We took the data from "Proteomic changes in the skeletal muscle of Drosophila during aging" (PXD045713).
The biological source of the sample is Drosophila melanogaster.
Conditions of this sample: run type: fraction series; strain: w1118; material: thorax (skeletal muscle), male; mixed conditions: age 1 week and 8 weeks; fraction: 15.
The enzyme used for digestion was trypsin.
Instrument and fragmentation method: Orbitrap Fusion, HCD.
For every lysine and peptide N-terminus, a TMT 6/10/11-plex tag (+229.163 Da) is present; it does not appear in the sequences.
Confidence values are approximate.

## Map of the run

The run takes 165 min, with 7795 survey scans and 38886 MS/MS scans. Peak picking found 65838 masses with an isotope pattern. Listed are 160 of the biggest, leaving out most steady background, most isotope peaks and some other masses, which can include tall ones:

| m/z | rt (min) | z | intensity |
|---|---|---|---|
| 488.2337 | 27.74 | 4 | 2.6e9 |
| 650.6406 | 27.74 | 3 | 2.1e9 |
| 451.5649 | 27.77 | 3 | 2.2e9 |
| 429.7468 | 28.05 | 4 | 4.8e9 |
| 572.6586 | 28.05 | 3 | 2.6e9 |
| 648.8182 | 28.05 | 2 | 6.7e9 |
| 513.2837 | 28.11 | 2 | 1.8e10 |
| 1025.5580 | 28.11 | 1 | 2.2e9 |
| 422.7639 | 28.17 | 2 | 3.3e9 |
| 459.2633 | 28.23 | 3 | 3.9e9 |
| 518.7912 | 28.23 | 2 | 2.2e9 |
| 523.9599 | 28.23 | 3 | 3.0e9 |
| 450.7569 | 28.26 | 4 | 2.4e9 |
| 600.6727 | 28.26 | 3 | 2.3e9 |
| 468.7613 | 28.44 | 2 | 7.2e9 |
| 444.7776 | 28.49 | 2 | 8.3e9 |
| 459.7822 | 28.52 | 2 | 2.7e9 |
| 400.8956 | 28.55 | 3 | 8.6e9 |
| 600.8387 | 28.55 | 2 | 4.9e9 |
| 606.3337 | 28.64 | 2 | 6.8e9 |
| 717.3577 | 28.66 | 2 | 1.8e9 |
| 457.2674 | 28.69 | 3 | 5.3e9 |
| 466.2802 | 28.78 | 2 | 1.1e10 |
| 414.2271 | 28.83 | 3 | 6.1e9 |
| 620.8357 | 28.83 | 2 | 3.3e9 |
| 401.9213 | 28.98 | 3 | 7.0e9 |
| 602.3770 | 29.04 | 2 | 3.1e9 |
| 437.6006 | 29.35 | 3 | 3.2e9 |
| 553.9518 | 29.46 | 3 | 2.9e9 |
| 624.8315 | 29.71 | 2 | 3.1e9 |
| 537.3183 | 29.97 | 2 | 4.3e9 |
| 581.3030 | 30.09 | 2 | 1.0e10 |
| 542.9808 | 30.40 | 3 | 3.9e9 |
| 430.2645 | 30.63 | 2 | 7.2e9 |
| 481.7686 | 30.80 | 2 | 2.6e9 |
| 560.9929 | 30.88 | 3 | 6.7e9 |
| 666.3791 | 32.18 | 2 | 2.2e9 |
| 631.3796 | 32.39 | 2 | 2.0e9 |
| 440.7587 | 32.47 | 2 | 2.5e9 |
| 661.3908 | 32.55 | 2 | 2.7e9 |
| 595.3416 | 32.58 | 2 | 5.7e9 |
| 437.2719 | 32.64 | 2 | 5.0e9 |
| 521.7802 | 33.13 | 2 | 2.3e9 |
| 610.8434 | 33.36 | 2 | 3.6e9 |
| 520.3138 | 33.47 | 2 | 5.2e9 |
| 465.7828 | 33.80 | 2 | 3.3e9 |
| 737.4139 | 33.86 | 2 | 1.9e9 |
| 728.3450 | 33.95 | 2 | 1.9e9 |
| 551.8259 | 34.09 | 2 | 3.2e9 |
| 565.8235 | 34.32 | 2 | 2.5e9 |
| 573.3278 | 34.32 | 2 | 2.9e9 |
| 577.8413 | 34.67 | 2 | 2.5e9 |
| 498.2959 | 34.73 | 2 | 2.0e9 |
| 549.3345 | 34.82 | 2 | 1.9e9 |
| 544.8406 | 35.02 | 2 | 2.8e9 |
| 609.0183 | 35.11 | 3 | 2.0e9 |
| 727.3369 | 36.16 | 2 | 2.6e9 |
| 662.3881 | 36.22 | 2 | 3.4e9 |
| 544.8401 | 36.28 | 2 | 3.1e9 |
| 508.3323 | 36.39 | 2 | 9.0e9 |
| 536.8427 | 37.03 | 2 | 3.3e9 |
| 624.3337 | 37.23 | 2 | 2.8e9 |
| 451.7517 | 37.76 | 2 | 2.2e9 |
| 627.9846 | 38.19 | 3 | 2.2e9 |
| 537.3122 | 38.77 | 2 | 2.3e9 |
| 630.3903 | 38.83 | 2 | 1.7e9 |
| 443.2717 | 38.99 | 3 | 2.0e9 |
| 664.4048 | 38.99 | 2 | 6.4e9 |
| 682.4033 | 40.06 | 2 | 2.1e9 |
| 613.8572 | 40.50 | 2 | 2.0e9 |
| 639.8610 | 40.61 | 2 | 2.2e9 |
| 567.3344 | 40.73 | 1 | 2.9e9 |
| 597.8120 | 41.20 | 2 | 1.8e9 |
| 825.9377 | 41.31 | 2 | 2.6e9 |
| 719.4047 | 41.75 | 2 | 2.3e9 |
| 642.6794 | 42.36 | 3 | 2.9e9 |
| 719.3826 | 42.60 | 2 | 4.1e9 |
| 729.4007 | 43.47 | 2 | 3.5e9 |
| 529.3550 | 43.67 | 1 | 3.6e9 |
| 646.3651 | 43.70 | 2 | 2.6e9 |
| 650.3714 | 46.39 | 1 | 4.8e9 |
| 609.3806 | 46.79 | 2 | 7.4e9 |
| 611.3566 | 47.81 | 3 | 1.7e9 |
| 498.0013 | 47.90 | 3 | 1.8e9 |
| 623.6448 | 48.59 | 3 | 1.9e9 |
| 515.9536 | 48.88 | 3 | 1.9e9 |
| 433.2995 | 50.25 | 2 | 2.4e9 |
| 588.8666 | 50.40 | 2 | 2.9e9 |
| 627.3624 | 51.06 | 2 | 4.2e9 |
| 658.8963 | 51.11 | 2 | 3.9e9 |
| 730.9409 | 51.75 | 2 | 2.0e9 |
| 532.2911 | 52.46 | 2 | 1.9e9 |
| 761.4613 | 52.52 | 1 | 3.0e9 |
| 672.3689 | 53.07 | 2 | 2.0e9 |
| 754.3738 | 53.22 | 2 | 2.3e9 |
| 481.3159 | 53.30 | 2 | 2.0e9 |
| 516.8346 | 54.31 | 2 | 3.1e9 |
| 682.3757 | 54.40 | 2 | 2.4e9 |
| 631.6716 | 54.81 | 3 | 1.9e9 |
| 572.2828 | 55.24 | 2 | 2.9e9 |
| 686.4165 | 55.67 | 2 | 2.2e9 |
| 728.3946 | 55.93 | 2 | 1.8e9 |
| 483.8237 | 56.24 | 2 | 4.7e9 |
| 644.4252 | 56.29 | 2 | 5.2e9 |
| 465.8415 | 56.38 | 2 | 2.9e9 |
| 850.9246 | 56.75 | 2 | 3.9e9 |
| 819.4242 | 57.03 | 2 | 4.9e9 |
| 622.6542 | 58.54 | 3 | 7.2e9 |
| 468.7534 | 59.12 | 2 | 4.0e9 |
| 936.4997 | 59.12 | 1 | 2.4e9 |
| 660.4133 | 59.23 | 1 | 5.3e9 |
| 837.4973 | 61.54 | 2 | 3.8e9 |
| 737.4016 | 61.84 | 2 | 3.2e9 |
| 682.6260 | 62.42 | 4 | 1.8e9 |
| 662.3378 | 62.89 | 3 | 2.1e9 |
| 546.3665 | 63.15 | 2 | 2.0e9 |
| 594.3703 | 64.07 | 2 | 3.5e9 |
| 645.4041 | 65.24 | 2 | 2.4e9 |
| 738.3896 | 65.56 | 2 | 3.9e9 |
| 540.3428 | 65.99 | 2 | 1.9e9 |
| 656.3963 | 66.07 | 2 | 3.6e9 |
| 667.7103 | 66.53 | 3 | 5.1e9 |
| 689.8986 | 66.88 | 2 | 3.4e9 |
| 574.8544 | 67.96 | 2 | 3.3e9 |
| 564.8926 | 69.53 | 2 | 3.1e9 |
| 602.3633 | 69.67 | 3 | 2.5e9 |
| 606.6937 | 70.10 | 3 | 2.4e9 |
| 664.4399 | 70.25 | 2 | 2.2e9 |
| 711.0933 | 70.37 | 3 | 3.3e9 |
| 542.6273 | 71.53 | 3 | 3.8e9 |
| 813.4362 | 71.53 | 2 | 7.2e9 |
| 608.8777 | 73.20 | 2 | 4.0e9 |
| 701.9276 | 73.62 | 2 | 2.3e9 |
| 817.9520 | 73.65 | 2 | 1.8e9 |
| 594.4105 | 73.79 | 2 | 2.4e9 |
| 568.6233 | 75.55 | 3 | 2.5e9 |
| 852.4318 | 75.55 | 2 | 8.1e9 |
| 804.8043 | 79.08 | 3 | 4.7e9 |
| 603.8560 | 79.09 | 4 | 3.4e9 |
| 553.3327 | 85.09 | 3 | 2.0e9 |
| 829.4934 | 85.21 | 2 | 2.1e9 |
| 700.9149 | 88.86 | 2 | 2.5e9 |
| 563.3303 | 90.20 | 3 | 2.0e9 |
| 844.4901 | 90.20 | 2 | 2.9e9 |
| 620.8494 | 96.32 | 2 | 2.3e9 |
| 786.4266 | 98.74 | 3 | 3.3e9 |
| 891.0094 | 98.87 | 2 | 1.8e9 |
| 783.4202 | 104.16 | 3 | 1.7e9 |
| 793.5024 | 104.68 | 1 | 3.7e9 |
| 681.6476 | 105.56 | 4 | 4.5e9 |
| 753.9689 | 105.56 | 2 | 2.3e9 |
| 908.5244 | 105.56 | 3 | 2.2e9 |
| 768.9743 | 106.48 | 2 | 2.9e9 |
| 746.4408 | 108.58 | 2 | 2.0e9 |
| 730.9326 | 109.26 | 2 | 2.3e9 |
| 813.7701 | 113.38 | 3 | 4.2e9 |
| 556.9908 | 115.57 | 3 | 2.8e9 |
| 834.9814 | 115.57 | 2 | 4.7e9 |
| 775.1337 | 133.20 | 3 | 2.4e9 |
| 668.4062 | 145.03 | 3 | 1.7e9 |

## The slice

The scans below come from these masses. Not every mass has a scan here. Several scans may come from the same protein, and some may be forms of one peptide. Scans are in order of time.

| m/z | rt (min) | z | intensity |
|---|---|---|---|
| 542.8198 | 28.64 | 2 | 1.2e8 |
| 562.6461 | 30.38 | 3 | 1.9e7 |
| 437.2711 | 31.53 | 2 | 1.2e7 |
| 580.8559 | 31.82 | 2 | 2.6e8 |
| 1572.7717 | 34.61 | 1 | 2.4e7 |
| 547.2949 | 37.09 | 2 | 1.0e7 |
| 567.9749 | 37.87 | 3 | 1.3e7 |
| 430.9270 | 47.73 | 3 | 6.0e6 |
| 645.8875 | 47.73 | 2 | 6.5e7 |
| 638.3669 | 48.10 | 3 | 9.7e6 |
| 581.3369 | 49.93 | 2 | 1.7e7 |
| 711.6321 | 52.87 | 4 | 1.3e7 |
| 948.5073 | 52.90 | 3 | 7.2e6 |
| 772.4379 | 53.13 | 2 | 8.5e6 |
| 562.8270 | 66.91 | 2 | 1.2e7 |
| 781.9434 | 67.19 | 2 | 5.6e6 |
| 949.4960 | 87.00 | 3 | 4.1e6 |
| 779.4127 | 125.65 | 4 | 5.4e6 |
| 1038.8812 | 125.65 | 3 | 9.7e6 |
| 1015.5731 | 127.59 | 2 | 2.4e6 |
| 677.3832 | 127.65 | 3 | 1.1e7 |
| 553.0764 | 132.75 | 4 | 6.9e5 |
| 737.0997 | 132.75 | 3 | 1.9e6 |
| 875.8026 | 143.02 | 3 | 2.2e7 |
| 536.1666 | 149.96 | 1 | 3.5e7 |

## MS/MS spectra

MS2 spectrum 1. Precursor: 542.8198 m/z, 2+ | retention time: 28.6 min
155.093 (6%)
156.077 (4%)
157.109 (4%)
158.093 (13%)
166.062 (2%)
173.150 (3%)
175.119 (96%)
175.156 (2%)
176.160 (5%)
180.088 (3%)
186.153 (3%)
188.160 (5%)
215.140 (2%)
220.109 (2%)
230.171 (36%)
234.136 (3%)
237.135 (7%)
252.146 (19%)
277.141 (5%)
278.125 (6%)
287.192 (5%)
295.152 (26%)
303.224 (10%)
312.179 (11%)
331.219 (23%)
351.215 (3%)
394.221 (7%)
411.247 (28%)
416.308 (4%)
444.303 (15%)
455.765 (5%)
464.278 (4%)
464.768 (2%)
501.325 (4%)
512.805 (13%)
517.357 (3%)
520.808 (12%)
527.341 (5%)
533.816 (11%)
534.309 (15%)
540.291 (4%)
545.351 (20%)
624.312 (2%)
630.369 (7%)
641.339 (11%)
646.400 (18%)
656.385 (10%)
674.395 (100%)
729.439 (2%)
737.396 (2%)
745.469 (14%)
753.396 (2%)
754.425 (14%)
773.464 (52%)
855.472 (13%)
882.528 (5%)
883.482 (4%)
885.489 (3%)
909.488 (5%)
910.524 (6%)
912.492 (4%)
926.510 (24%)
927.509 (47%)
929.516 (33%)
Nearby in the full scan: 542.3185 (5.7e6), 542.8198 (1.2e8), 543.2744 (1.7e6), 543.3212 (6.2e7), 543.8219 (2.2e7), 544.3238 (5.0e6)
Interpreted peaks:
175.12 → y1
312.18 → y2
411.25 → y3
540.29 → y4
641.34 → y5
754.43 → y6
331.22 → b1
444.30 → b2
545.35 → b3
674.40 → b4
773.46 → b5
910.52 → b6
455.77 → b6^2
157.11 → y1-H2O
158.09 → y1-NH3
295.15 → y2-NH3
394.22 → y3-NH3
624.31 → y5-NH3
737.40 → y6-NH3
527.34 → b3-H2O
656.39 → b4-H2O
303.22 → a1
416.31 → a2
517.36 → a3
646.40 → a4
745.47 → a5
882.53 → a6
533.82 → precursor-H2O^2
534.31 → precursor-NH3^2
215.14 → internal LT
237.14 → internal VH
230.17 → cleaved tag
First choice: TLTEVHR
Probability correct: 99%
Protein: Glutathione synthetase (Gss2, Q86B44)

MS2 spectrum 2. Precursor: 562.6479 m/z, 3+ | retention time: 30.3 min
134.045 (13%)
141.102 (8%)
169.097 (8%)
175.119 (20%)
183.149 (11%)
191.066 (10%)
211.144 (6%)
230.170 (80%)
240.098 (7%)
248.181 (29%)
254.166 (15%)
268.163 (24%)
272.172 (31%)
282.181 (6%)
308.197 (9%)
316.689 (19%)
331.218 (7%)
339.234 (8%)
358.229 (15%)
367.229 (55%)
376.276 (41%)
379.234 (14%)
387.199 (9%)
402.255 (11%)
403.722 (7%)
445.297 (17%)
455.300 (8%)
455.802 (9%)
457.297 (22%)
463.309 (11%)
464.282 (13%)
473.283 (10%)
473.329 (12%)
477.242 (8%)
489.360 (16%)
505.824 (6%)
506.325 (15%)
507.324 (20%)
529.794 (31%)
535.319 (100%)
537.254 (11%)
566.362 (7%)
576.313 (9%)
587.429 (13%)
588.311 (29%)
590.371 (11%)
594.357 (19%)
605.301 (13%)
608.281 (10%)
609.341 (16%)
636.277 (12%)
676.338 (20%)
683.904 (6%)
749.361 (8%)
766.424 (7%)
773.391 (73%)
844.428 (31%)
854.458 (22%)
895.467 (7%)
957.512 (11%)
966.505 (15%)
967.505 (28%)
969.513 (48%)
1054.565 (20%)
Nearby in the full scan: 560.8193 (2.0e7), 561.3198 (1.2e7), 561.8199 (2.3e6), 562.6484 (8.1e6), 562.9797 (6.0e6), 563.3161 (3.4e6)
Interpreted peaks:
175.12 → y1
477.24 → y4
605.30 → y5
676.34 → y6
773.39 → y7
387.20 → y7^2
844.43 → y8
957.51 → y9
1054.57 → y10
576.31 → y11^2
367.23 → b1
464.28 → b2
535.32 → b3
268.16 → b3^2
316.69 → b4^2
339.23 → a1
507.32 → a3
282.18 → internal PIA
308.20 → internal PPI
379.23 → internal APPI
230.17 → cleaved tag
First choice: HPAPPIAPAQTNSR
Probability correct: 99%
Protein: phosphorylase kinase (PhKgamma, Q9VYV7)

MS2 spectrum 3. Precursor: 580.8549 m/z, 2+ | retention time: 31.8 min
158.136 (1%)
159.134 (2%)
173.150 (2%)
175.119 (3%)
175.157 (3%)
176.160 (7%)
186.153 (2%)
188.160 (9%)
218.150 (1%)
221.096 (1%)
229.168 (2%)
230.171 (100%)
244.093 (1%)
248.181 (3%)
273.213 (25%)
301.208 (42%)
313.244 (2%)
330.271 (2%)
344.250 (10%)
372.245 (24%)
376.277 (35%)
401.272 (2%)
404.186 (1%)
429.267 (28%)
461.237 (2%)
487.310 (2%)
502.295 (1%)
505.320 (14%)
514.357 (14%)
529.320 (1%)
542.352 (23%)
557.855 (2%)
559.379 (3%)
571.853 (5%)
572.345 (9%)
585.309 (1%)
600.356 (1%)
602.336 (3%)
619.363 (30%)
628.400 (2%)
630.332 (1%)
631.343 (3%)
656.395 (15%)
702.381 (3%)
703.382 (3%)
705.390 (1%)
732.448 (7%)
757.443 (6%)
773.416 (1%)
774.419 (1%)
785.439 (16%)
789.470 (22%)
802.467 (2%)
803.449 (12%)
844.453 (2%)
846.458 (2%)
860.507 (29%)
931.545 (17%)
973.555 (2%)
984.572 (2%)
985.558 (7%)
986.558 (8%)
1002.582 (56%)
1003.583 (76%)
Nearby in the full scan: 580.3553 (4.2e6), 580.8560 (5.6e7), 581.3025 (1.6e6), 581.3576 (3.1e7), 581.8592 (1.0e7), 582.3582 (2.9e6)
Interpreted peaks:
376.28 → y1
505.32 → y2
619.36 → y3
732.45 → y4
789.47 → y5
860.51 → y6
301.21 → b1
372.25 → b2
429.27 → b3
542.35 → b4
656.40 → b5
785.44 → b6
487.31 → y2-H2O
602.34 → y3-NH3
273.21 → a1
344.25 → a2
401.27 → a3
514.36 → a4
628.40 → a5
757.44 → a6
571.85 → precursor-H2O^2
572.35 → precursor-NH3^2
244.09 → internal NE
230.17 → cleaved tag
First choice: AAGINEK
Probability correct: 99%
Protein: RH52661p (Bbd, Q8IGD1)

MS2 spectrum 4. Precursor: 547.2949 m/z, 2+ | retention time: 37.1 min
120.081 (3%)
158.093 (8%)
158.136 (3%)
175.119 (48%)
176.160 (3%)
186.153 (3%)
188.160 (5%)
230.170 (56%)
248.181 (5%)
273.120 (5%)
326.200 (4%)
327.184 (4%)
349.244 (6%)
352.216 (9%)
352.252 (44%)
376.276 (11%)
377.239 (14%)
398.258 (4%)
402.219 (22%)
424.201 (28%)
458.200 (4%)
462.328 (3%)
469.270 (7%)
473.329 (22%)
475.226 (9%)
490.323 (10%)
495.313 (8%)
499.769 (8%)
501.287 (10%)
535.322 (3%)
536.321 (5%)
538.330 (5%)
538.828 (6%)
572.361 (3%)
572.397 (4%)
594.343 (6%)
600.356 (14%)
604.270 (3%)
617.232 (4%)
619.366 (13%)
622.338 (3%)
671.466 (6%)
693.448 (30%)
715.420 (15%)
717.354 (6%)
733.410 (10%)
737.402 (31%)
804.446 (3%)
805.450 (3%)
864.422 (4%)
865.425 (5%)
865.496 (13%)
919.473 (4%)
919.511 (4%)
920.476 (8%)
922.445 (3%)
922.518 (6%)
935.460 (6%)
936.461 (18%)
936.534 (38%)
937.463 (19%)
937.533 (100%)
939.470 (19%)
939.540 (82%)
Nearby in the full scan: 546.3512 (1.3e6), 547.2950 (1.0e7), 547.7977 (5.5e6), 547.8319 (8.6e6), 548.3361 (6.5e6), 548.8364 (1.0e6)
Interpreted peaks:
175.12 → y1
475.23 → y4
604.27 → y5
717.35 → y6
377.24 → b1
490.32 → b2
619.37 → b3
733.41 → b4
804.45 → b5
919.47 → b6
158.09 → y1-NH3
273.12 → y2-NH3
458.20 → y4-NH3
349.24 → a1
462.33 → a2
120.08 → Imm-F
230.17 → cleaved tag
First choice: FIENADR
Probability correct: 99%
Protein: LD29807p (GalT4, Q9VLS8)

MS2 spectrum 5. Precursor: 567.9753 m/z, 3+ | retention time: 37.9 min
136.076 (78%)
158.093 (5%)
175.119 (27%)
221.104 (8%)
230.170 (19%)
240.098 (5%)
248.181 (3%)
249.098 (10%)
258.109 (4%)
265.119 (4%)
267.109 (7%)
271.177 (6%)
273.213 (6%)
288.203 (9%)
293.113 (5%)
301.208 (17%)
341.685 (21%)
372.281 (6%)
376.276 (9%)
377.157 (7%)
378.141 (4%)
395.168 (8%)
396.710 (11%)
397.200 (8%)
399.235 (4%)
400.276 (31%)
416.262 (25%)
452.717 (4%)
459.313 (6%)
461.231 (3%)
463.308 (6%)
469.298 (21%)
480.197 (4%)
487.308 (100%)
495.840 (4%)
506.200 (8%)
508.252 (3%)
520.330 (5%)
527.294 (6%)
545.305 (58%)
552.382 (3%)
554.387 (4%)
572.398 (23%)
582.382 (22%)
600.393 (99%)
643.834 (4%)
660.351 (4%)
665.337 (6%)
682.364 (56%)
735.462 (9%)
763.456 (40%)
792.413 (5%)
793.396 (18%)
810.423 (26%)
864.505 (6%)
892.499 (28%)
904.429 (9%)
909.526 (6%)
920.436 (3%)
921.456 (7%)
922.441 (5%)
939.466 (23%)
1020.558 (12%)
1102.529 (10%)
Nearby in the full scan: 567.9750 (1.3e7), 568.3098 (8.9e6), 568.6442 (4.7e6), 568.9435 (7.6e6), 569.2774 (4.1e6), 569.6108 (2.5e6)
Interpreted peaks:
175.12 → y1
288.20 → y2
416.26 → y3
545.31 → y4
682.36 → y5
341.69 → y5^2
810.42 → y6
939.47 → y7
1102.53 → y8
301.21 → b1
400.28 → b2
487.31 → b3
600.39 → b4
763.46 → b5
892.50 → b6
1020.56 → b7
643.83 → b9^2
158.09 → y1-NH3
271.18 → y2-NH3
399.24 → y3-NH3
527.29 → y4-H2O
665.34 → y5-NH3
792.41 → y6-H2O
793.40 → y6-NH3
396.71 → y6-H2O^2
397.20 → y6-NH3^2
921.46 → y7-H2O
922.44 → y7-NH3
461.23 → y7-H2O^2
469.30 → b3-H2O
582.38 → b4-H2O
273.21 → a1
372.28 → a2
459.31 → a3
572.40 → a4
735.46 → a5
864.51 → a6
240.10 → internal EQ-H2O
249.10 → internal HE-H2O
258.11 → internal EQ
265.12 → internal YE-CO
267.11 → internal HE
293.11 → internal YE
377.16 → internal EQH-H2O
395.17 → internal EQH
508.25 → internal HEQI
136.08 → Imm-Y
230.17 → cleaved tag
First choice: AVSLYEQHEQIR
Probability correct: 99%
Protein: Tyrosine-protein phosphatase non-receptor type 9 (Ptpmeg2, Q9W323)

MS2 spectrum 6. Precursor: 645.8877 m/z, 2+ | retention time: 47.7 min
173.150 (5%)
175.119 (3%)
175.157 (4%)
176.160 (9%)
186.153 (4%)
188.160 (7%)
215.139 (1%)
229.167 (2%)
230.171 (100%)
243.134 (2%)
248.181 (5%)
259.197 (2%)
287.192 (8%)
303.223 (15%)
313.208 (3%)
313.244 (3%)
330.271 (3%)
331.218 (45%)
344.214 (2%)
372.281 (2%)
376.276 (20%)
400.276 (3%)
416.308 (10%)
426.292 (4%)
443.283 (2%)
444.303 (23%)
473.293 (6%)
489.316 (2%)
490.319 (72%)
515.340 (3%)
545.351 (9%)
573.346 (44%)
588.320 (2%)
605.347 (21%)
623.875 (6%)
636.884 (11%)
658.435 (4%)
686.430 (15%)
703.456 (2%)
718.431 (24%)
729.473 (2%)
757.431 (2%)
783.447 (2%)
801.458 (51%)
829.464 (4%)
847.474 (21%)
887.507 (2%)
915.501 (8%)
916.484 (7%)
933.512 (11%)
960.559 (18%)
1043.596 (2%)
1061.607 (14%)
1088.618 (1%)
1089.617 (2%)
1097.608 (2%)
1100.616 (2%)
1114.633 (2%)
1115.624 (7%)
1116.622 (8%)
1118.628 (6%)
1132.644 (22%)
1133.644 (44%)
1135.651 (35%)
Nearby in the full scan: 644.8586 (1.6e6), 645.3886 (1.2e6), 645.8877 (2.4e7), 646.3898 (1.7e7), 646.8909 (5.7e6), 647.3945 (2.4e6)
Interpreted peaks:
376.28 → y1
490.32 → y2
605.35 → y3
718.43 → y4
847.47 → y5
960.56 → y6
331.22 → b1
444.30 → b2
573.35 → b3
686.43 → b4
801.46 → b5
915.50 → b6
473.29 → y2-NH3
588.32 → y3-NH3
829.46 → y5-H2O
426.29 → b2-H2O
783.45 → b5-H2O
303.22 → a1
416.31 → a2
545.35 → a3
658.44 → a4
887.51 → a6
636.88 → precursor-H2O^2
215.14 → internal IE-CO
243.13 → internal IE
230.17 → cleaved tag
First choice: TIELDNK
Probability correct: 99%
Protein: LD44762p (Rab8, O18338)

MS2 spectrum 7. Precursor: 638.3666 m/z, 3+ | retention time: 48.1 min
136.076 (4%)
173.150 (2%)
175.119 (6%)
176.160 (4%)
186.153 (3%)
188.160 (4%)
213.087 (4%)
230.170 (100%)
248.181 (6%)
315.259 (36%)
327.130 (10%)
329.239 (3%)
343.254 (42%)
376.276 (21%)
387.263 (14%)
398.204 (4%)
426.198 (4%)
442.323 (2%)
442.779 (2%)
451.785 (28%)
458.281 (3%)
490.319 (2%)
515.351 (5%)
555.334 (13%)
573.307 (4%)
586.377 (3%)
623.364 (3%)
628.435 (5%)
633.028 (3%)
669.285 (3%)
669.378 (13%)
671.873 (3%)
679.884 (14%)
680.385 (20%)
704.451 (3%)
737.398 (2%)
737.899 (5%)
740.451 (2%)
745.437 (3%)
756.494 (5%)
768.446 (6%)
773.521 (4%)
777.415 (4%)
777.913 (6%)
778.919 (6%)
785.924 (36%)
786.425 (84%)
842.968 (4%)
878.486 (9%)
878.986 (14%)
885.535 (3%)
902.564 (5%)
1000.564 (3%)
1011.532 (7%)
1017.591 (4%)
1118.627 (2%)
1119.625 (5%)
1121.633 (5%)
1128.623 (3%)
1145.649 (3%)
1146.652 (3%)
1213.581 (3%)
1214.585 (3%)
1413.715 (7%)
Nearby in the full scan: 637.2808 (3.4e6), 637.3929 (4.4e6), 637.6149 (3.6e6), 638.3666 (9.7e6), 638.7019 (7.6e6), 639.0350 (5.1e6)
Interpreted peaks:
376.28 → y1
773.52 → y5
387.26 → y5^2
902.56 → y6
451.79 → y6^2
1017.59 → y7
1145.65 → y8
679.88 → y10^2
737.40 → y11^2
785.92 → y12^2
343.25 → b1
555.33 → b3
669.38 → b4
768.45 → b5
1011.53 → b7
515.35 → y2-NH3
628.44 → y3-NH3
756.49 → y5-NH3
885.54 → y6-NH3
442.78 → y6-H2O^2
1000.56 → y7-NH3
1128.62 → y8-NH3
777.42 → y12-NH3^2
315.26 → a1
740.45 → a5
213.09 → internal PD
327.13 → internal PDN
426.20 → internal PDNV
669.29 → internal PDNVQD
230.17 → cleaved tag
680.39 → y10^2 13C
777.91 → y12-NH3^2 13C
1146.65 → y8 13C
First choice: IPDNVQDEGALRK
Probability correct: 99%
Protein: Protein ecdysoneless (ecd, Q9W032)

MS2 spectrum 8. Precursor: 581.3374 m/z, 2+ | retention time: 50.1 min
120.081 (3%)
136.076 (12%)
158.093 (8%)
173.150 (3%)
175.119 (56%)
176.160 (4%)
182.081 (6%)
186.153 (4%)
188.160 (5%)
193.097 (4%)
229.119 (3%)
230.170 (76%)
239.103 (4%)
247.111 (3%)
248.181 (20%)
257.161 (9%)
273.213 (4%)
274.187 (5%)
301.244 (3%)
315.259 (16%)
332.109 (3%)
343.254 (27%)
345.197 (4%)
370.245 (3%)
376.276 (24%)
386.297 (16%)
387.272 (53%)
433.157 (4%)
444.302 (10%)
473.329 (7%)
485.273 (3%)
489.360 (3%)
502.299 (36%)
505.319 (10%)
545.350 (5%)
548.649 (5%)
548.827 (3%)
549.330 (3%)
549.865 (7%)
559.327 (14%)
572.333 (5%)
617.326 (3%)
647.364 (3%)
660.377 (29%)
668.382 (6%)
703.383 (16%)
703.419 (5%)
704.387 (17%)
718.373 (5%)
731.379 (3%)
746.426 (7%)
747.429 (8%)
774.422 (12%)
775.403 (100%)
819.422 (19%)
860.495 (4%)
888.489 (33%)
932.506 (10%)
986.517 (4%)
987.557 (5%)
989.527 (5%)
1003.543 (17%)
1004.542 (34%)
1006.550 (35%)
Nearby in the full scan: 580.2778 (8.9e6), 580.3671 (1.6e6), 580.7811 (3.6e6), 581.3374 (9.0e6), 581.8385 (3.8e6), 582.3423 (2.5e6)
Interpreted peaks:
175.12 → y1
274.19 → y2
387.27 → y3
502.30 → y4
617.33 → y5
718.37 → y6
819.42 → y7
343.25 → b1
444.30 → b2
545.35 → b3
660.38 → b4
775.40 → b5
888.49 → b6
987.56 → b7
158.09 → y1-NH3
257.16 → y2-NH3
370.25 → y3-NH3
485.27 → y4-NH3
315.26 → a1
860.50 → a6
572.33 → precursor-H2O^2
229.12 → internal DL
332.11 → internal TDD
433.16 → internal TTDD
230.17 → cleaved tag
First choice: LTTDDLVR
Probability correct: 99%
Protein: UDP-glucuronosyltransferase (Ugt301D1, Q9VJ81)

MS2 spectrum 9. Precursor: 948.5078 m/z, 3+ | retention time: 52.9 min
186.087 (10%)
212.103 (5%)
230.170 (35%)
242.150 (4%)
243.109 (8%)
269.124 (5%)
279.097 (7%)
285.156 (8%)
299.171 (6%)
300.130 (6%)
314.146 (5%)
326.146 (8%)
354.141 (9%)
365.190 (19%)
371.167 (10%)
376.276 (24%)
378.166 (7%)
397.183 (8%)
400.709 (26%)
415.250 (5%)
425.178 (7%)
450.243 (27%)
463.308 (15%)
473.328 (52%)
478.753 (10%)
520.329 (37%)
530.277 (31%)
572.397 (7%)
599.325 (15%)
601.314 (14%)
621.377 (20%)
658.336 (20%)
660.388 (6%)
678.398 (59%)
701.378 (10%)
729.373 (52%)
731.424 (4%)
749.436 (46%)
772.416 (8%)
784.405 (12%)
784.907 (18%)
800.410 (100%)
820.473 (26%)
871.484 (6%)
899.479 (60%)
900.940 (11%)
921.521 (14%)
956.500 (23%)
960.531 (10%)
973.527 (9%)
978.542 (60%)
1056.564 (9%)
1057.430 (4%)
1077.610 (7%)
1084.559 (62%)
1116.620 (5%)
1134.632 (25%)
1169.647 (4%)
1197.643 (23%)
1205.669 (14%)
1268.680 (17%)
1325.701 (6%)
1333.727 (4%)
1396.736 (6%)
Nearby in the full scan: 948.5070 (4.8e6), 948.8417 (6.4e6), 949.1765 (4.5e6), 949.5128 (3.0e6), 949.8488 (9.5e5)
Interpreted peaks:
376.28 → y1
463.31 → y2
520.33 → y3
621.38 → y4
678.40 → y5
749.44 → y6
820.47 → y7
921.52 → y8
978.54 → y9
1077.61 → y10
1134.63 → y11
1205.67 → y12
1333.73 → y14
415.25 → b2
530.28 → b3
601.31 → b4
658.34 → b5
729.37 → b6
800.41 → b7
899.48 → b8
956.50 → b9
1084.56 → b10
1197.64 → b11
1268.68 → b12
1325.70 → b13
1396.74 → b14
660.39 → y5-H2O
731.42 → y6-H2O
960.53 → y9-H2O
1116.62 → y11-H2O
701.38 → a6
772.42 → a7
871.48 → a8
1056.56 → a10
1169.65 → a11
186.09 → internal GQ
242.15 → internal QI
243.11 → internal GAN
285.16 → internal VGQ
299.17 → internal GQI
300.13 → internal GANG
314.15 → internal AGAN
230.17 → cleaved tag
First choice: GQDAGAAVGQIAGANGAAGVGTAAGTGSK
Probability correct: 99%
Protein: Glutathione synthetase (Gss2, Q86B44)

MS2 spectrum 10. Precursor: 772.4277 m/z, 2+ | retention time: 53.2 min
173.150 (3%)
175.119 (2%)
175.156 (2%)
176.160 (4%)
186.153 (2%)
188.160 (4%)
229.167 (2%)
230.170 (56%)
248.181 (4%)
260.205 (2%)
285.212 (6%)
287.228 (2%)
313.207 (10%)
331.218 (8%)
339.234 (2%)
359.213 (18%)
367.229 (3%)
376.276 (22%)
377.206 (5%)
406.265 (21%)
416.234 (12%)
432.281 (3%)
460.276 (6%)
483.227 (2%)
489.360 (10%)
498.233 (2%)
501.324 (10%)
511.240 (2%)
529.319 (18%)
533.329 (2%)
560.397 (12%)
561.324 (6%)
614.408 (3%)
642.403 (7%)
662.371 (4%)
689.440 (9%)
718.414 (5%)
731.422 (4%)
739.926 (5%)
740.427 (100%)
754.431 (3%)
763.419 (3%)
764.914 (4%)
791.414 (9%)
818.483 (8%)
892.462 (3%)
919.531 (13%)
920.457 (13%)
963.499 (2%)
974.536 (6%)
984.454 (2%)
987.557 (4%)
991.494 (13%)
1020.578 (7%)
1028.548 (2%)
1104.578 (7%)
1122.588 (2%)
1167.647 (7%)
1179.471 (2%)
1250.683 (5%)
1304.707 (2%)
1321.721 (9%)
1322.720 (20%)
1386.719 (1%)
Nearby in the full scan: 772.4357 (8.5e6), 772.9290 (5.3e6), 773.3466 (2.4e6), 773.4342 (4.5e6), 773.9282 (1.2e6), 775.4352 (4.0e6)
Interpreted peaks:
376.28 → y1
489.36 → y2
560.40 → y3
689.44 → y4
818.48 → y5
919.53 → y6
1020.58 → y7
1167.65 → y8
377.21 → b1
984.45 → b6
460.28 → b2-CH4SO
561.32 → b3-CH4SO
662.37 → b4-CH4SO
791.41 → b5-CH4SO
920.46 → b6-CH4SO
991.49 → b7-CH4SO
1104.58 → b8-CH4SO
740.43 → precursor-CH4SO^2
763.42 → precursor-H2O^2
230.17 → cleaved tag
First choice: M(+15.99)FTTEEALK
Probability correct: 99%
Protein: Enoyl-CoA delta isomerase 1, mitochondrial (Dmel\CG4598, Q9VL68)

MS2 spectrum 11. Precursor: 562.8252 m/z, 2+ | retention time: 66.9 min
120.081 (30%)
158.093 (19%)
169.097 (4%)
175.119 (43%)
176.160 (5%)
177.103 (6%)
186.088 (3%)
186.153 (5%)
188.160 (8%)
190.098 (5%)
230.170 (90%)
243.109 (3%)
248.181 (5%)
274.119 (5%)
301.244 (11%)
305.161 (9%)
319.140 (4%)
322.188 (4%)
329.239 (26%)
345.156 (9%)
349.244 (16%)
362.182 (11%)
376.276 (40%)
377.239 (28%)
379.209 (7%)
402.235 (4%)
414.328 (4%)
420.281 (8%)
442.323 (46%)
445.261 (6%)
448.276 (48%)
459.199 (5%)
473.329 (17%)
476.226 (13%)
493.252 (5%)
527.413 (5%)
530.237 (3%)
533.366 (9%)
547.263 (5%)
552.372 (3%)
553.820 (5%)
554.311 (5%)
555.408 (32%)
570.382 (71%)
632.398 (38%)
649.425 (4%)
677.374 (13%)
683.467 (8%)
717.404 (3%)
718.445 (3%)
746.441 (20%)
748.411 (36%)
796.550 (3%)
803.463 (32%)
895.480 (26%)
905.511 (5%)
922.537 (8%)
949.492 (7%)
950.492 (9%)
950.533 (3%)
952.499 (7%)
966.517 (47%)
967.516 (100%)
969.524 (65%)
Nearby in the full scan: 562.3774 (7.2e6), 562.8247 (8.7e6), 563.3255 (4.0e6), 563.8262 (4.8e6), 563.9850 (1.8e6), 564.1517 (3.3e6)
Interpreted peaks:
175.12 → y1
322.19 → y2
379.21 → y3
493.25 → y4
677.37 → y6
748.41 → y7
377.24 → b1
448.28 → b2
632.40 → b4
746.44 → b5
803.46 → b6
950.53 → b7
158.09 → y1-NH3
305.16 → y2-NH3
362.18 → y3-NH3
476.23 → y4-NH3
547.26 → y5-NH3
349.24 → a1
420.28 → a2
533.37 → a3
718.45 → a5
922.54 → a7
553.82 → precursor-H2O^2
554.31 → precursor-NH3^2
243.11 → internal ANG
319.14 → internal NGF
120.08 → Imm-F
230.17 → cleaved tag
First choice: FAIANGFR
Probability correct: 99%
Protein: Probable cytosolic Fe-S cluster assembly factor CG17683 (CG17683, Q8SYS7)

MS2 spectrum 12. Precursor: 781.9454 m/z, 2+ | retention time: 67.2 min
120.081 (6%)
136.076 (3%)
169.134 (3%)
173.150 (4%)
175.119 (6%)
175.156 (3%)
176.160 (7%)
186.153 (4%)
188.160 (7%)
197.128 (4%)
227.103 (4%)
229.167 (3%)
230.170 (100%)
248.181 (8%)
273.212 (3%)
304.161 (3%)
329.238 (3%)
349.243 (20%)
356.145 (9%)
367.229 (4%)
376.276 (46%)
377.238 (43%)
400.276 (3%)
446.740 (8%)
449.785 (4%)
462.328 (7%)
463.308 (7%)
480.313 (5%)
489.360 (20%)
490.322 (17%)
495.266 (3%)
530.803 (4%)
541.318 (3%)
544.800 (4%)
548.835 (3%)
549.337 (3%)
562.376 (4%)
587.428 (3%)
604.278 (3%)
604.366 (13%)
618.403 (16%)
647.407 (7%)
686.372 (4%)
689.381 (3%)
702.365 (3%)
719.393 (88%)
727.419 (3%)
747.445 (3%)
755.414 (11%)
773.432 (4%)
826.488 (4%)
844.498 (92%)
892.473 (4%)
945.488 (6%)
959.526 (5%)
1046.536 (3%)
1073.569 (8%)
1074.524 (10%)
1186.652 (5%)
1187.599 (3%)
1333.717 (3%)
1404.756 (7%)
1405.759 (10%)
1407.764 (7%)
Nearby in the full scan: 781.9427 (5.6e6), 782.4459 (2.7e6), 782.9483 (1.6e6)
Interpreted peaks:
376.28 → y1
489.36 → y2
618.40 → y3
747.45 → y4
844.50 → y5
959.53 → y6
1073.57 → y7
1186.65 → y8
377.24 → b1
490.32 → b2
604.37 → b3
719.39 → b4
945.49 → b6
1074.52 → b7
826.49 → y5-H2O
702.37 → b4-NH3
349.24 → a1
462.33 → a2
1046.54 → a7
773.43 → precursor-NH3^2
227.10 → internal PE
356.15 → internal PEE
120.08 → Imm-F
230.17 → cleaved tag
First choice: FINDPEEIK
Probability correct: 99%
Protein: Glutathione synthetase (Gss2, Q86B44)

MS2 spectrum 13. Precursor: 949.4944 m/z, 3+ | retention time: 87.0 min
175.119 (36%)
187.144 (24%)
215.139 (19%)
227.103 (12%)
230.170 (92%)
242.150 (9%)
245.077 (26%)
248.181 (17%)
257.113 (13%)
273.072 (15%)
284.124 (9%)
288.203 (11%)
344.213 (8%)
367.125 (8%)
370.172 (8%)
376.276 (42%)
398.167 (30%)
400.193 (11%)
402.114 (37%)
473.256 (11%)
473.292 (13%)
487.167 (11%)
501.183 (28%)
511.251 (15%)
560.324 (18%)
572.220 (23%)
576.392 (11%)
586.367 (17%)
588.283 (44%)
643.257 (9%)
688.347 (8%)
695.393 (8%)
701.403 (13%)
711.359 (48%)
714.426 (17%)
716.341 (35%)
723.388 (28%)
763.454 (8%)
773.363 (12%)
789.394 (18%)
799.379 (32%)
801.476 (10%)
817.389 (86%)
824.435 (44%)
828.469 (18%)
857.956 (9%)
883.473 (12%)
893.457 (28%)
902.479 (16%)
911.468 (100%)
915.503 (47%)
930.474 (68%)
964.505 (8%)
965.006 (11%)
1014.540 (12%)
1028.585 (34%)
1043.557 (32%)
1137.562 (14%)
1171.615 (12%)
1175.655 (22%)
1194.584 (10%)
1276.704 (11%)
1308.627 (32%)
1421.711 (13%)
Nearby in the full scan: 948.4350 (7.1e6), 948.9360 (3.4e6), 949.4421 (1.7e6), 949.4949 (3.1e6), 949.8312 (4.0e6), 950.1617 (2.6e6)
Interpreted peaks:
175.12 → y1
288.20 → y2
586.37 → y5
714.43 → y7
828.47 → y8
915.50 → y9
1028.59 → y10
1175.66 → y11
1276.70 → y12
344.21 → b1
473.26 → b2
588.28 → b3
716.34 → b4
817.39 → b5
930.47 → b6
1043.56 → b7
1171.62 → b8
893.46 → y17-H2O^2
799.38 → b5-H2O
688.35 → a4
789.39 → a5
902.48 → a6
230.17 → cleaved tag
First choice: NEDQTILQNNGNTFLSNGAGQIIR
Probability correct: 99%
Protein: RH52661p (Bbd, Q8IGD1)

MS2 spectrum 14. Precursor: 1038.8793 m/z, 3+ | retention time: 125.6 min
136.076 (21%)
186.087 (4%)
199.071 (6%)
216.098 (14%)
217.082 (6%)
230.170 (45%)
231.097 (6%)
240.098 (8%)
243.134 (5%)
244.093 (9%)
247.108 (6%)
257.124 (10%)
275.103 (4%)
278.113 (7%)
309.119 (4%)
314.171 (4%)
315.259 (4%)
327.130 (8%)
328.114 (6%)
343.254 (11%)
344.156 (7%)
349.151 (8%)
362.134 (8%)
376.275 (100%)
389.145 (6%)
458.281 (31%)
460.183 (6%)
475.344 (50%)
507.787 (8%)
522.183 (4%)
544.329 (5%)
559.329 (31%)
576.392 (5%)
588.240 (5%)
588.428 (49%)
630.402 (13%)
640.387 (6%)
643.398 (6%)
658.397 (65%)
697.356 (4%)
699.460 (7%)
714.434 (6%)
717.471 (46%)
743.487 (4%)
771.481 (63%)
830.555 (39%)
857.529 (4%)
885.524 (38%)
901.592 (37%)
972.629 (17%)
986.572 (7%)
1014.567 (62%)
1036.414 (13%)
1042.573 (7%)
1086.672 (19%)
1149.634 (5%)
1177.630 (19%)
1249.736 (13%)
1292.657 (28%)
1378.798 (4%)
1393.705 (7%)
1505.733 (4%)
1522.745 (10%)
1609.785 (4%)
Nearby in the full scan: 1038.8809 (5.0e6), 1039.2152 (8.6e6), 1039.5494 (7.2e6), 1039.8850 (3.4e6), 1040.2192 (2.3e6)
Interpreted peaks:
376.28 → y1
475.34 → y2
588.43 → y3
717.47 → y4
830.56 → y5
901.59 → y6
972.63 → y7
1086.67 → y8
1249.74 → y9
343.25 → b1
458.28 → b2
559.33 → b3
658.40 → b4
771.48 → b5
885.52 → b6
1014.57 → b7
1177.63 → b8
1292.66 → b9
1393.71 → b10
1522.75 → b11
1609.79 → b12
699.46 → y4-H2O
640.39 → b4-H2O
1505.73 → b11-NH3
315.26 → a1
630.40 → a4
743.49 → a5
857.53 → a6
986.57 → a7
1149.63 → a8
186.09 → internal NA
199.07 → internal DT-H2O
216.10 → internal SQ
217.08 → internal DT
231.10 → internal TE
243.13 → internal LE
244.09 → internal NE
257.12 → internal QQ
278.11 → internal YN
314.17 → internal ALE
344.16 → internal SQQ
349.15 → internal YNA
522.18 → internal NEYD
136.08 → Imm-Y
230.17 → cleaved tag
First choice: LDTVLNEYDTESQQYNAALELVK
Probability correct: 99%
Protein: UDP-glucose:glycoprotein glucosyltransferase (Uggt, Q09332)

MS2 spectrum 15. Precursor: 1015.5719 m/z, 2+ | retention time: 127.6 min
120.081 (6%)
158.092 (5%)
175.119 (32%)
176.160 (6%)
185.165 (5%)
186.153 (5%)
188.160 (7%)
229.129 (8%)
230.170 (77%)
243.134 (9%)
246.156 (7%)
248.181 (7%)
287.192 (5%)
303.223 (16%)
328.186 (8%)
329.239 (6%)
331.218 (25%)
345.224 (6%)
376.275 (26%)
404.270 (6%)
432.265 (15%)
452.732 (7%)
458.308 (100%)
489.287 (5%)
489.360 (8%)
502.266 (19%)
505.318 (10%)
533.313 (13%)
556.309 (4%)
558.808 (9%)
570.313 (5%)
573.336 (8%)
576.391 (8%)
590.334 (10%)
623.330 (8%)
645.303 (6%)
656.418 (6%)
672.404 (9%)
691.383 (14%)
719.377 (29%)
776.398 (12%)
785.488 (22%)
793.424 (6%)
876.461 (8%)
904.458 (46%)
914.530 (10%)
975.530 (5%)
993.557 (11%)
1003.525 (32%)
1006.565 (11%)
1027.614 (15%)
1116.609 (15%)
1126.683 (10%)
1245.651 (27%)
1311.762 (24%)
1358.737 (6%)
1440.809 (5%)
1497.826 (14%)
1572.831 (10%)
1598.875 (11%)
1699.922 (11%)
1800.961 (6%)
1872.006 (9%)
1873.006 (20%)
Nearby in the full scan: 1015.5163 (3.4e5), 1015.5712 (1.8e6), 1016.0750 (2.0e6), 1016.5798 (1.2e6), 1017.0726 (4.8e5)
Interpreted peaks:
175.12 → y1
246.16 → y2
345.22 → y3
458.31 → y4
573.34 → y5
672.40 → y6
785.49 → y7
914.53 → y8
1027.61 → y9
1126.68 → y10
1311.76 → y12
1440.81 → y13
1497.83 → y14
1598.88 → y15
1699.92 → y16
331.22 → b1
432.27 → b2
533.31 → b3
590.33 → b4
719.38 → b5
776.40 → b6
904.46 → b7
1003.53 → b8
1116.61 → b9
1245.65 → b10
1358.74 → b11
1572.83 → b13
158.09 → y1-NH3
229.13 → y2-NH3
556.31 → y5-NH3
303.22 → a1
404.27 → a2
505.32 → a3
691.38 → a5
876.46 → a7
975.53 → a8
1006.57 → precursor-H2O^2
243.13 → internal LE
328.19 → internal IVD
230.17 → cleaved tag
First choice: TTTGEGQVLEIVDLVAR
Probability correct: 99%
Protein: Probable cytochrome P450 6a23 (Cyp6a23, Q9V771)

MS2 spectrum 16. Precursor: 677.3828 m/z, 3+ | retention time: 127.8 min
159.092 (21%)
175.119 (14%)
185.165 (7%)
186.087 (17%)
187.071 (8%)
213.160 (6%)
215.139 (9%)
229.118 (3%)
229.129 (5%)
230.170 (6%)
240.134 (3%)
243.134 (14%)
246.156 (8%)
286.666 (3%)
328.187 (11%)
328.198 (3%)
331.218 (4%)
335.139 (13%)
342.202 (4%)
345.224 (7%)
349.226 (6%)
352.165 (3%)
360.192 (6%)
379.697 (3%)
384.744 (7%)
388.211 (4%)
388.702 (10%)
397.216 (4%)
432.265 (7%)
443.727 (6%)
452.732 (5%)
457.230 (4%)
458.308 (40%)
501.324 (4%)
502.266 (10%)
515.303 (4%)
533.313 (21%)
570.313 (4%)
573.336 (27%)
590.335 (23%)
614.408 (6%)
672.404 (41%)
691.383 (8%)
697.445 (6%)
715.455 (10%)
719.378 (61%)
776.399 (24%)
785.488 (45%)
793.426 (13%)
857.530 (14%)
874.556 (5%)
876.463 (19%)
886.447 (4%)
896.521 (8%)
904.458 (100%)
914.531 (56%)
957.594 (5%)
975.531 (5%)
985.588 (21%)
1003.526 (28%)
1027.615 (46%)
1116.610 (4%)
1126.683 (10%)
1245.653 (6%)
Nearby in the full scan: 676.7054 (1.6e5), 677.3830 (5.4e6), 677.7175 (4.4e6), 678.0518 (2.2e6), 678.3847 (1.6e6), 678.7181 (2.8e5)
The same neutral mass as scan 15, in a different charge state and at about the same time. Shared peaks include scan 15's y3, y4, y5, y6, y7, y8, y9 and y10.
Interpreted peaks:
175.12 → y1
246.16 → y2
345.22 → y3
458.31 → y4
573.34 → y5
672.40 → y6
785.49 → y7
914.53 → y8
1027.62 → y9
1126.68 → y10
331.22 → b1
432.27 → b2
533.31 → b3
590.34 → b4
719.38 → b5
776.40 → b6
904.46 → b7
1003.53 → b8
1116.61 → b9
1245.65 → b10
229.13 → y2-NH3
328.20 → y3-NH3
896.52 → y8-H2O
515.30 → b3-H2O
886.45 → b7-H2O
691.38 → a5
876.46 → a7
975.53 → a8
185.17 → internal VL-CO
186.09 → internal GQ
187.07 → internal GE
213.16 → internal VL
215.14 → internal LE-CO
229.12 → internal DL
243.13 → internal LE
328.19 → internal IVD
342.20 → internal VLE
457.23 → internal EIVD
230.17 → cleaved tag
First choice: TTTGEGQVLEIVDLVAR
Probability correct: 99%
Protein: Probable cytochrome P450 6a23 (Cyp6a23, Q9V771)

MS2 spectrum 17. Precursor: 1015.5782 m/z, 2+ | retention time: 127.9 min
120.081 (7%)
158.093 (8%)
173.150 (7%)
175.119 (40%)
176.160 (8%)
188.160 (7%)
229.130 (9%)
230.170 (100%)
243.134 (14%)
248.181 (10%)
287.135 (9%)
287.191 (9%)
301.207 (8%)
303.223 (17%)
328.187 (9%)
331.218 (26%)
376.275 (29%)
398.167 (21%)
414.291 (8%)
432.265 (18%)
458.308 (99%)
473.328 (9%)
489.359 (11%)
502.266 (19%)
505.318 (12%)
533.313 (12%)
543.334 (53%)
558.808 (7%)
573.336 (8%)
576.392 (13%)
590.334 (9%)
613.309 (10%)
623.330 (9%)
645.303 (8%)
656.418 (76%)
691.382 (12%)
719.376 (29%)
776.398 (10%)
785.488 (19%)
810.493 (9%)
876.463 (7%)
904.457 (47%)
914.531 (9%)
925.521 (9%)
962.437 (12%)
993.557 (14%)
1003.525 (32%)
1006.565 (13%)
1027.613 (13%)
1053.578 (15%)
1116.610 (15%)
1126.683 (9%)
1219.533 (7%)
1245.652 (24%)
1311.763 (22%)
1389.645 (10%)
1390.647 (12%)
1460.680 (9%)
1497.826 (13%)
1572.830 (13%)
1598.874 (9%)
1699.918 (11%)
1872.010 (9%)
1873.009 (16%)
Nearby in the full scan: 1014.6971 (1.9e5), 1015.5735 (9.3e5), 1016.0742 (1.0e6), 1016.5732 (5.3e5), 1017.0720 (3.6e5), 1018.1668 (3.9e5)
Same precursor as scan 15 and at about the same time. Shared peaks include scan 15's y7, y8, y9, y10, y12, y14, y15 and y16.
Interpreted peaks:
175.12 → y1
458.31 → y4
573.34 → y5
785.49 → y7
914.53 → y8
1027.61 → y9
1126.68 → y10
1311.76 → y12
1497.83 → y14
1598.87 → y15
1699.92 → y16
331.22 → b1
432.27 → b2
533.31 → b3
590.33 → b4
719.38 → b5
776.40 → b6
904.46 → b7
1003.53 → b8
1116.61 → b9
1245.65 → b10
1572.83 → b13
158.09 → y1-NH3
229.13 → y2-NH3
303.22 → a1
505.32 → a3
691.38 → a5
876.46 → a7
1006.57 → precursor-H2O^2
243.13 → internal LE
328.19 → internal IVD
230.17 → cleaved tag
First choice: TTTGEGQVLEIVDLVAR
Probability correct: 90%
Protein: Probable cytochrome P450 6a23 (Cyp6a23, Q9V771)

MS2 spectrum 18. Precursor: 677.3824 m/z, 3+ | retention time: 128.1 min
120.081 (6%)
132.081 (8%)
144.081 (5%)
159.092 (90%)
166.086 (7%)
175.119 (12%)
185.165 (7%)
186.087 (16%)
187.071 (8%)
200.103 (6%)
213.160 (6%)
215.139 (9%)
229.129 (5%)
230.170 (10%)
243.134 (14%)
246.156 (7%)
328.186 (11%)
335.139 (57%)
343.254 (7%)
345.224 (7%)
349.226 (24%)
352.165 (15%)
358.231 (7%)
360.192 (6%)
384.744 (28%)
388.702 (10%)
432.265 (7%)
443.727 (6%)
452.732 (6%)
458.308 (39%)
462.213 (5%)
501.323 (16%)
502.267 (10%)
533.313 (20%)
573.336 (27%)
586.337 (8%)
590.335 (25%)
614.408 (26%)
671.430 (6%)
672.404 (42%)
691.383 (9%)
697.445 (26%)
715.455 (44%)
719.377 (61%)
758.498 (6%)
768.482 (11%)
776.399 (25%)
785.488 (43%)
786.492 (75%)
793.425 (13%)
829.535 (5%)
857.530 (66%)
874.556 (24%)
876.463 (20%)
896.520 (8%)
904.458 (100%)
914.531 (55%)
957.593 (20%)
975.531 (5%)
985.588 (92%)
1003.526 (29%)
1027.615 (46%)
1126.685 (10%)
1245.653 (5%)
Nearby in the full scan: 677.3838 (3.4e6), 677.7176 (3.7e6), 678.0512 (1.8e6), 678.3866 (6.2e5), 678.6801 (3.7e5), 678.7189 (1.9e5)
The same precursor as scan 16 and at about the same time. The peaks in common include that scan's y3, y4, y5, y6, y7, y8, y9 and y10.
Interpreted peaks:
175.12 → y1
246.16 → y2
345.22 → y3
458.31 → y4
573.34 → y5
672.40 → y6
785.49 → y7
914.53 → y8
1027.62 → y9
1126.69 → y10
432.27 → b2
533.31 → b3
590.34 → b4
719.38 → b5
776.40 → b6
904.46 → b7
1003.53 → b8
1245.65 → b10
229.13 → y2-NH3
896.52 → y8-H2O
691.38 → a5
876.46 → a7
975.53 → a8
185.17 → internal VL-CO
186.09 → internal GQ
187.07 → internal GE
213.16 → internal VL
215.14 → internal LE-CO
243.13 → internal LE
328.19 → internal IVD
230.17 → cleaved tag
First choice: TTTGEGQVLEIVDLVAR
Probability correct: 99%
Protein: Probable cytochrome P450 6a23 (Cyp6a23, Q9V771)

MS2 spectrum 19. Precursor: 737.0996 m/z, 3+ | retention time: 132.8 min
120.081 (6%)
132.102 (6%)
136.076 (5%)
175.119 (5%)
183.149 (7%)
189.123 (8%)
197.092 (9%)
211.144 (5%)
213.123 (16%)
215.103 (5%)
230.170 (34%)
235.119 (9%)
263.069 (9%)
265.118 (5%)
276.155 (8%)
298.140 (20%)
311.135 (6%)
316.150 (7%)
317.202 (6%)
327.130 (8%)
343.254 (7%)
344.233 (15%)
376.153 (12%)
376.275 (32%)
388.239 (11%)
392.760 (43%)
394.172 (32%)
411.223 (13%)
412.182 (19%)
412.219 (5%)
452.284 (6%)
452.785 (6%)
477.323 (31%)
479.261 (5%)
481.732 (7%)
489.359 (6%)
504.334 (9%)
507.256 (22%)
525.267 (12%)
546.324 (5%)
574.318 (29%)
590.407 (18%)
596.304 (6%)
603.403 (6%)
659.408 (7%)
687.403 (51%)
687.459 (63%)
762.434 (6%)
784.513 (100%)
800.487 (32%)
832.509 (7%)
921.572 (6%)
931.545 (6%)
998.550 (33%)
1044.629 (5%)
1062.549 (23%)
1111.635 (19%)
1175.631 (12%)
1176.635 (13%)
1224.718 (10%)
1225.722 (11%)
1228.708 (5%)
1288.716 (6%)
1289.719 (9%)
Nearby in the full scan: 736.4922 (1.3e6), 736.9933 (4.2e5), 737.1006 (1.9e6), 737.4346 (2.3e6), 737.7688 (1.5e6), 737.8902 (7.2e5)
Interpreted peaks:
376.28 → y1
477.32 → y2
590.41 → y3
687.46 → y4
344.23 → y4^2
784.51 → y5
392.76 → y5^2
921.57 → y6
317.20 → b1
388.24 → b2
574.32 → b3
687.40 → b4
800.49 → b5
1062.55 → b7
1175.63 → b8
1288.72 → b9
452.28 → y6-H2O^2
998.55 → b7-CH4SO
1111.64 → b8-CH4SO
1224.72 → b9-CH4SO
546.32 → a3
659.41 → a4
183.15 → internal PL-CO
211.14 → internal PL
235.12 → internal HP
263.07 → internal M(+15.99)D
376.15 → internal LM(+15.99)D
479.26 → internal DLIH
230.17 → cleaved tag
452.79 → y6-H2O^2 13C
1176.64 → b8 13C
1225.72 → b9-CH4SO 13C
1289.72 → b9 13C
First choice: SAWILM(+15.99)DLIHPPLTK
Probability correct: 99%
Protein: Glutathione synthetase (Gss2, Q86B44)

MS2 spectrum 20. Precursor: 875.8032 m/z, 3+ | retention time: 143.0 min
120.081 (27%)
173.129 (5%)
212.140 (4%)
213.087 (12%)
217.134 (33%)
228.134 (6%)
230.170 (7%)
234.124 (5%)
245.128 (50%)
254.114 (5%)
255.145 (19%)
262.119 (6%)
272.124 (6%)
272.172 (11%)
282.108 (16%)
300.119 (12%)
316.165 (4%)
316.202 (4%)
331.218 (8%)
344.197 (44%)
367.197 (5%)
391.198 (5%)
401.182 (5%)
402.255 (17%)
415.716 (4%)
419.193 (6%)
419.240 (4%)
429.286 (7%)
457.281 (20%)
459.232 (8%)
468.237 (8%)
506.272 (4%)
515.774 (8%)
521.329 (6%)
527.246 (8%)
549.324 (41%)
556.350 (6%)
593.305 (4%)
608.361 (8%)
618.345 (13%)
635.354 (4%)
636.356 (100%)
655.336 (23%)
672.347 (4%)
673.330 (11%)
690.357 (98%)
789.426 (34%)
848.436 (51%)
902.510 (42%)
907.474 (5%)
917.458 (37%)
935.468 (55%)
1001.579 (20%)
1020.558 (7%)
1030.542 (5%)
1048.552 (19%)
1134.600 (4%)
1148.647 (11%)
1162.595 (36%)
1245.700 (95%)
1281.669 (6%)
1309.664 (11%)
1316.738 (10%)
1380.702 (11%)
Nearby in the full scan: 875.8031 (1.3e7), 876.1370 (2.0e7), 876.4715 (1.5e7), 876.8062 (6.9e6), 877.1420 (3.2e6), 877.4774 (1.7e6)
Interpreted peaks:
272.17 → y2
419.24 → y3
506.27 → y4
593.31 → y5
690.36 → y6
789.43 → y7
902.51 → y8
1001.58 → y9
1148.65 → y10
1245.70 → y11
1316.74 → y12
331.22 → b1
402.26 → b2
549.32 → b3
636.36 → b4
848.44 → b6
935.47 → b7
1048.55 → b8
1162.60 → b9
1309.66 → b10
1380.70 → b11
255.15 → y2-NH3
245.13 → y4-NH3^2
672.35 → y6-H2O
673.33 → y6-NH3
618.35 → b4-H2O
917.46 → b7-H2O
1030.54 → b8-H2O
521.33 → a3
608.36 → a4
907.47 → a7
1020.56 → a8
1134.60 → a9
1281.67 → a10
213.09 → internal PD
228.13 → internal LN
234.12 → internal NF-CO
254.11 → internal PSS-H2O
262.12 → internal NF
272.12 → internal PSS
282.11 → internal SPD-H2O
300.12 → internal SPD
316.17 → internal FAP
344.20 → internal PFV
419.19 → internal PSSF
457.28 → internal PFVL
527.25 → internal PDSLN
556.35 → internal PFVLV
120.08 → Imm-F
230.17 → cleaved tag
First choice: TAFSPDSLNFAPFVLVPSSFPR
Probability correct: 99%
Protein: Glutathione synthetase (Gss2, Q86B44)

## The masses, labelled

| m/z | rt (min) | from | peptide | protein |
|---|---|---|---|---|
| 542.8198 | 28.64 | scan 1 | TLTEVHR | Gss2 |
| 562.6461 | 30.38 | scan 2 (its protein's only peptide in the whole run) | HPAPPIAPAQTNSR | PhKgamma (rests on one peptide) |
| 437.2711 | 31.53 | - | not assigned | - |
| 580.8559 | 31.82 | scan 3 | AAGINEK | Bbd |
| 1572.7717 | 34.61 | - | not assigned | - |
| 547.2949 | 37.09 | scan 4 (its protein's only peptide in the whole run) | FIENADR | GalT4 (rests on one peptide) |
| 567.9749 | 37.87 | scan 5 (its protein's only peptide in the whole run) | AVSLYEQHEQIR | Ptpmeg2 (rests on one peptide) |
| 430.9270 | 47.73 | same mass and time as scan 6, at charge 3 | TIELDNK | Rab8 |
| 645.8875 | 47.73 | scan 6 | TIELDNK | Rab8 |
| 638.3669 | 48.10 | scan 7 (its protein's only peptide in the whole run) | IPDNVQDEGALRK | ecd (rests on one peptide) |
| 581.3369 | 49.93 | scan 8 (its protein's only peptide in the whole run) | LTTDDLVR | Ugt301D1 (rests on one peptide) |
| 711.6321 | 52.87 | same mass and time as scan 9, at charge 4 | GQDAGAAVGQIAGANGAAGVGTAAGTGSK | Gss2 |
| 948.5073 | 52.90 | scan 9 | GQDAGAAVGQIAGANGAAGVGTAAGTGSK | Gss2 |
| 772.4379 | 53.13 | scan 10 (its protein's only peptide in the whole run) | M(+15.99)FTTEEALK | Enoyl-CoA delta isomerase 1, mitochondrial (Q9VL68) (rests on one peptide) |
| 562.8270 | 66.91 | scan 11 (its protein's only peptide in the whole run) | FAIANGFR | CG17683 (rests on one peptide) |
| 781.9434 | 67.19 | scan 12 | FINDPEEIK | Gss2 |
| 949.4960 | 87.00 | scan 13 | NEDQTILQNNGNTFLSNGAGQIIR | Bbd |
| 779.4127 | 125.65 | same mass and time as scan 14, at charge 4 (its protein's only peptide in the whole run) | LDTVLNEYDTESQQYNAALELVK | Uggt (rests on one peptide) |
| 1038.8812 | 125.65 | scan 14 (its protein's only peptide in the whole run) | LDTVLNEYDTESQQYNAALELVK | Uggt (rests on one peptide) |
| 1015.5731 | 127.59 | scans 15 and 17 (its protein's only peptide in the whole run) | TTTGEGQVLEIVDLVAR | Cyp6a23 (rests on one peptide) |
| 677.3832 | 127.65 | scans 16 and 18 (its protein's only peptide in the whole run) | TTTGEGQVLEIVDLVAR | Cyp6a23 (rests on one peptide) |
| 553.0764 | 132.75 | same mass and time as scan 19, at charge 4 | SAWILM(+15.99)DLIHPPLTK | Gss2 |
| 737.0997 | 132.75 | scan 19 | SAWILM(+15.99)DLIHPPLTK | Gss2 |
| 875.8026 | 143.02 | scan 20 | TAFSPDSLNFAPFVLVPSSFPR | Gss2 |
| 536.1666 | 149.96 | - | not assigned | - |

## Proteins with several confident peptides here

- Scans 1, 9, 12, 19 and 20: 5 peptides of Glutathione synthetase (Gss2, Q86B44). These scans cover residues 45-66, 158-186, 316-322, 399-407 and 470-484 of its 562 residues.
- Scans 3 and 13: 2 peptides of RH52661p (Bbd, Q8IGD1). These scans cover residues 34-57 and 155-161 of its 250 residues.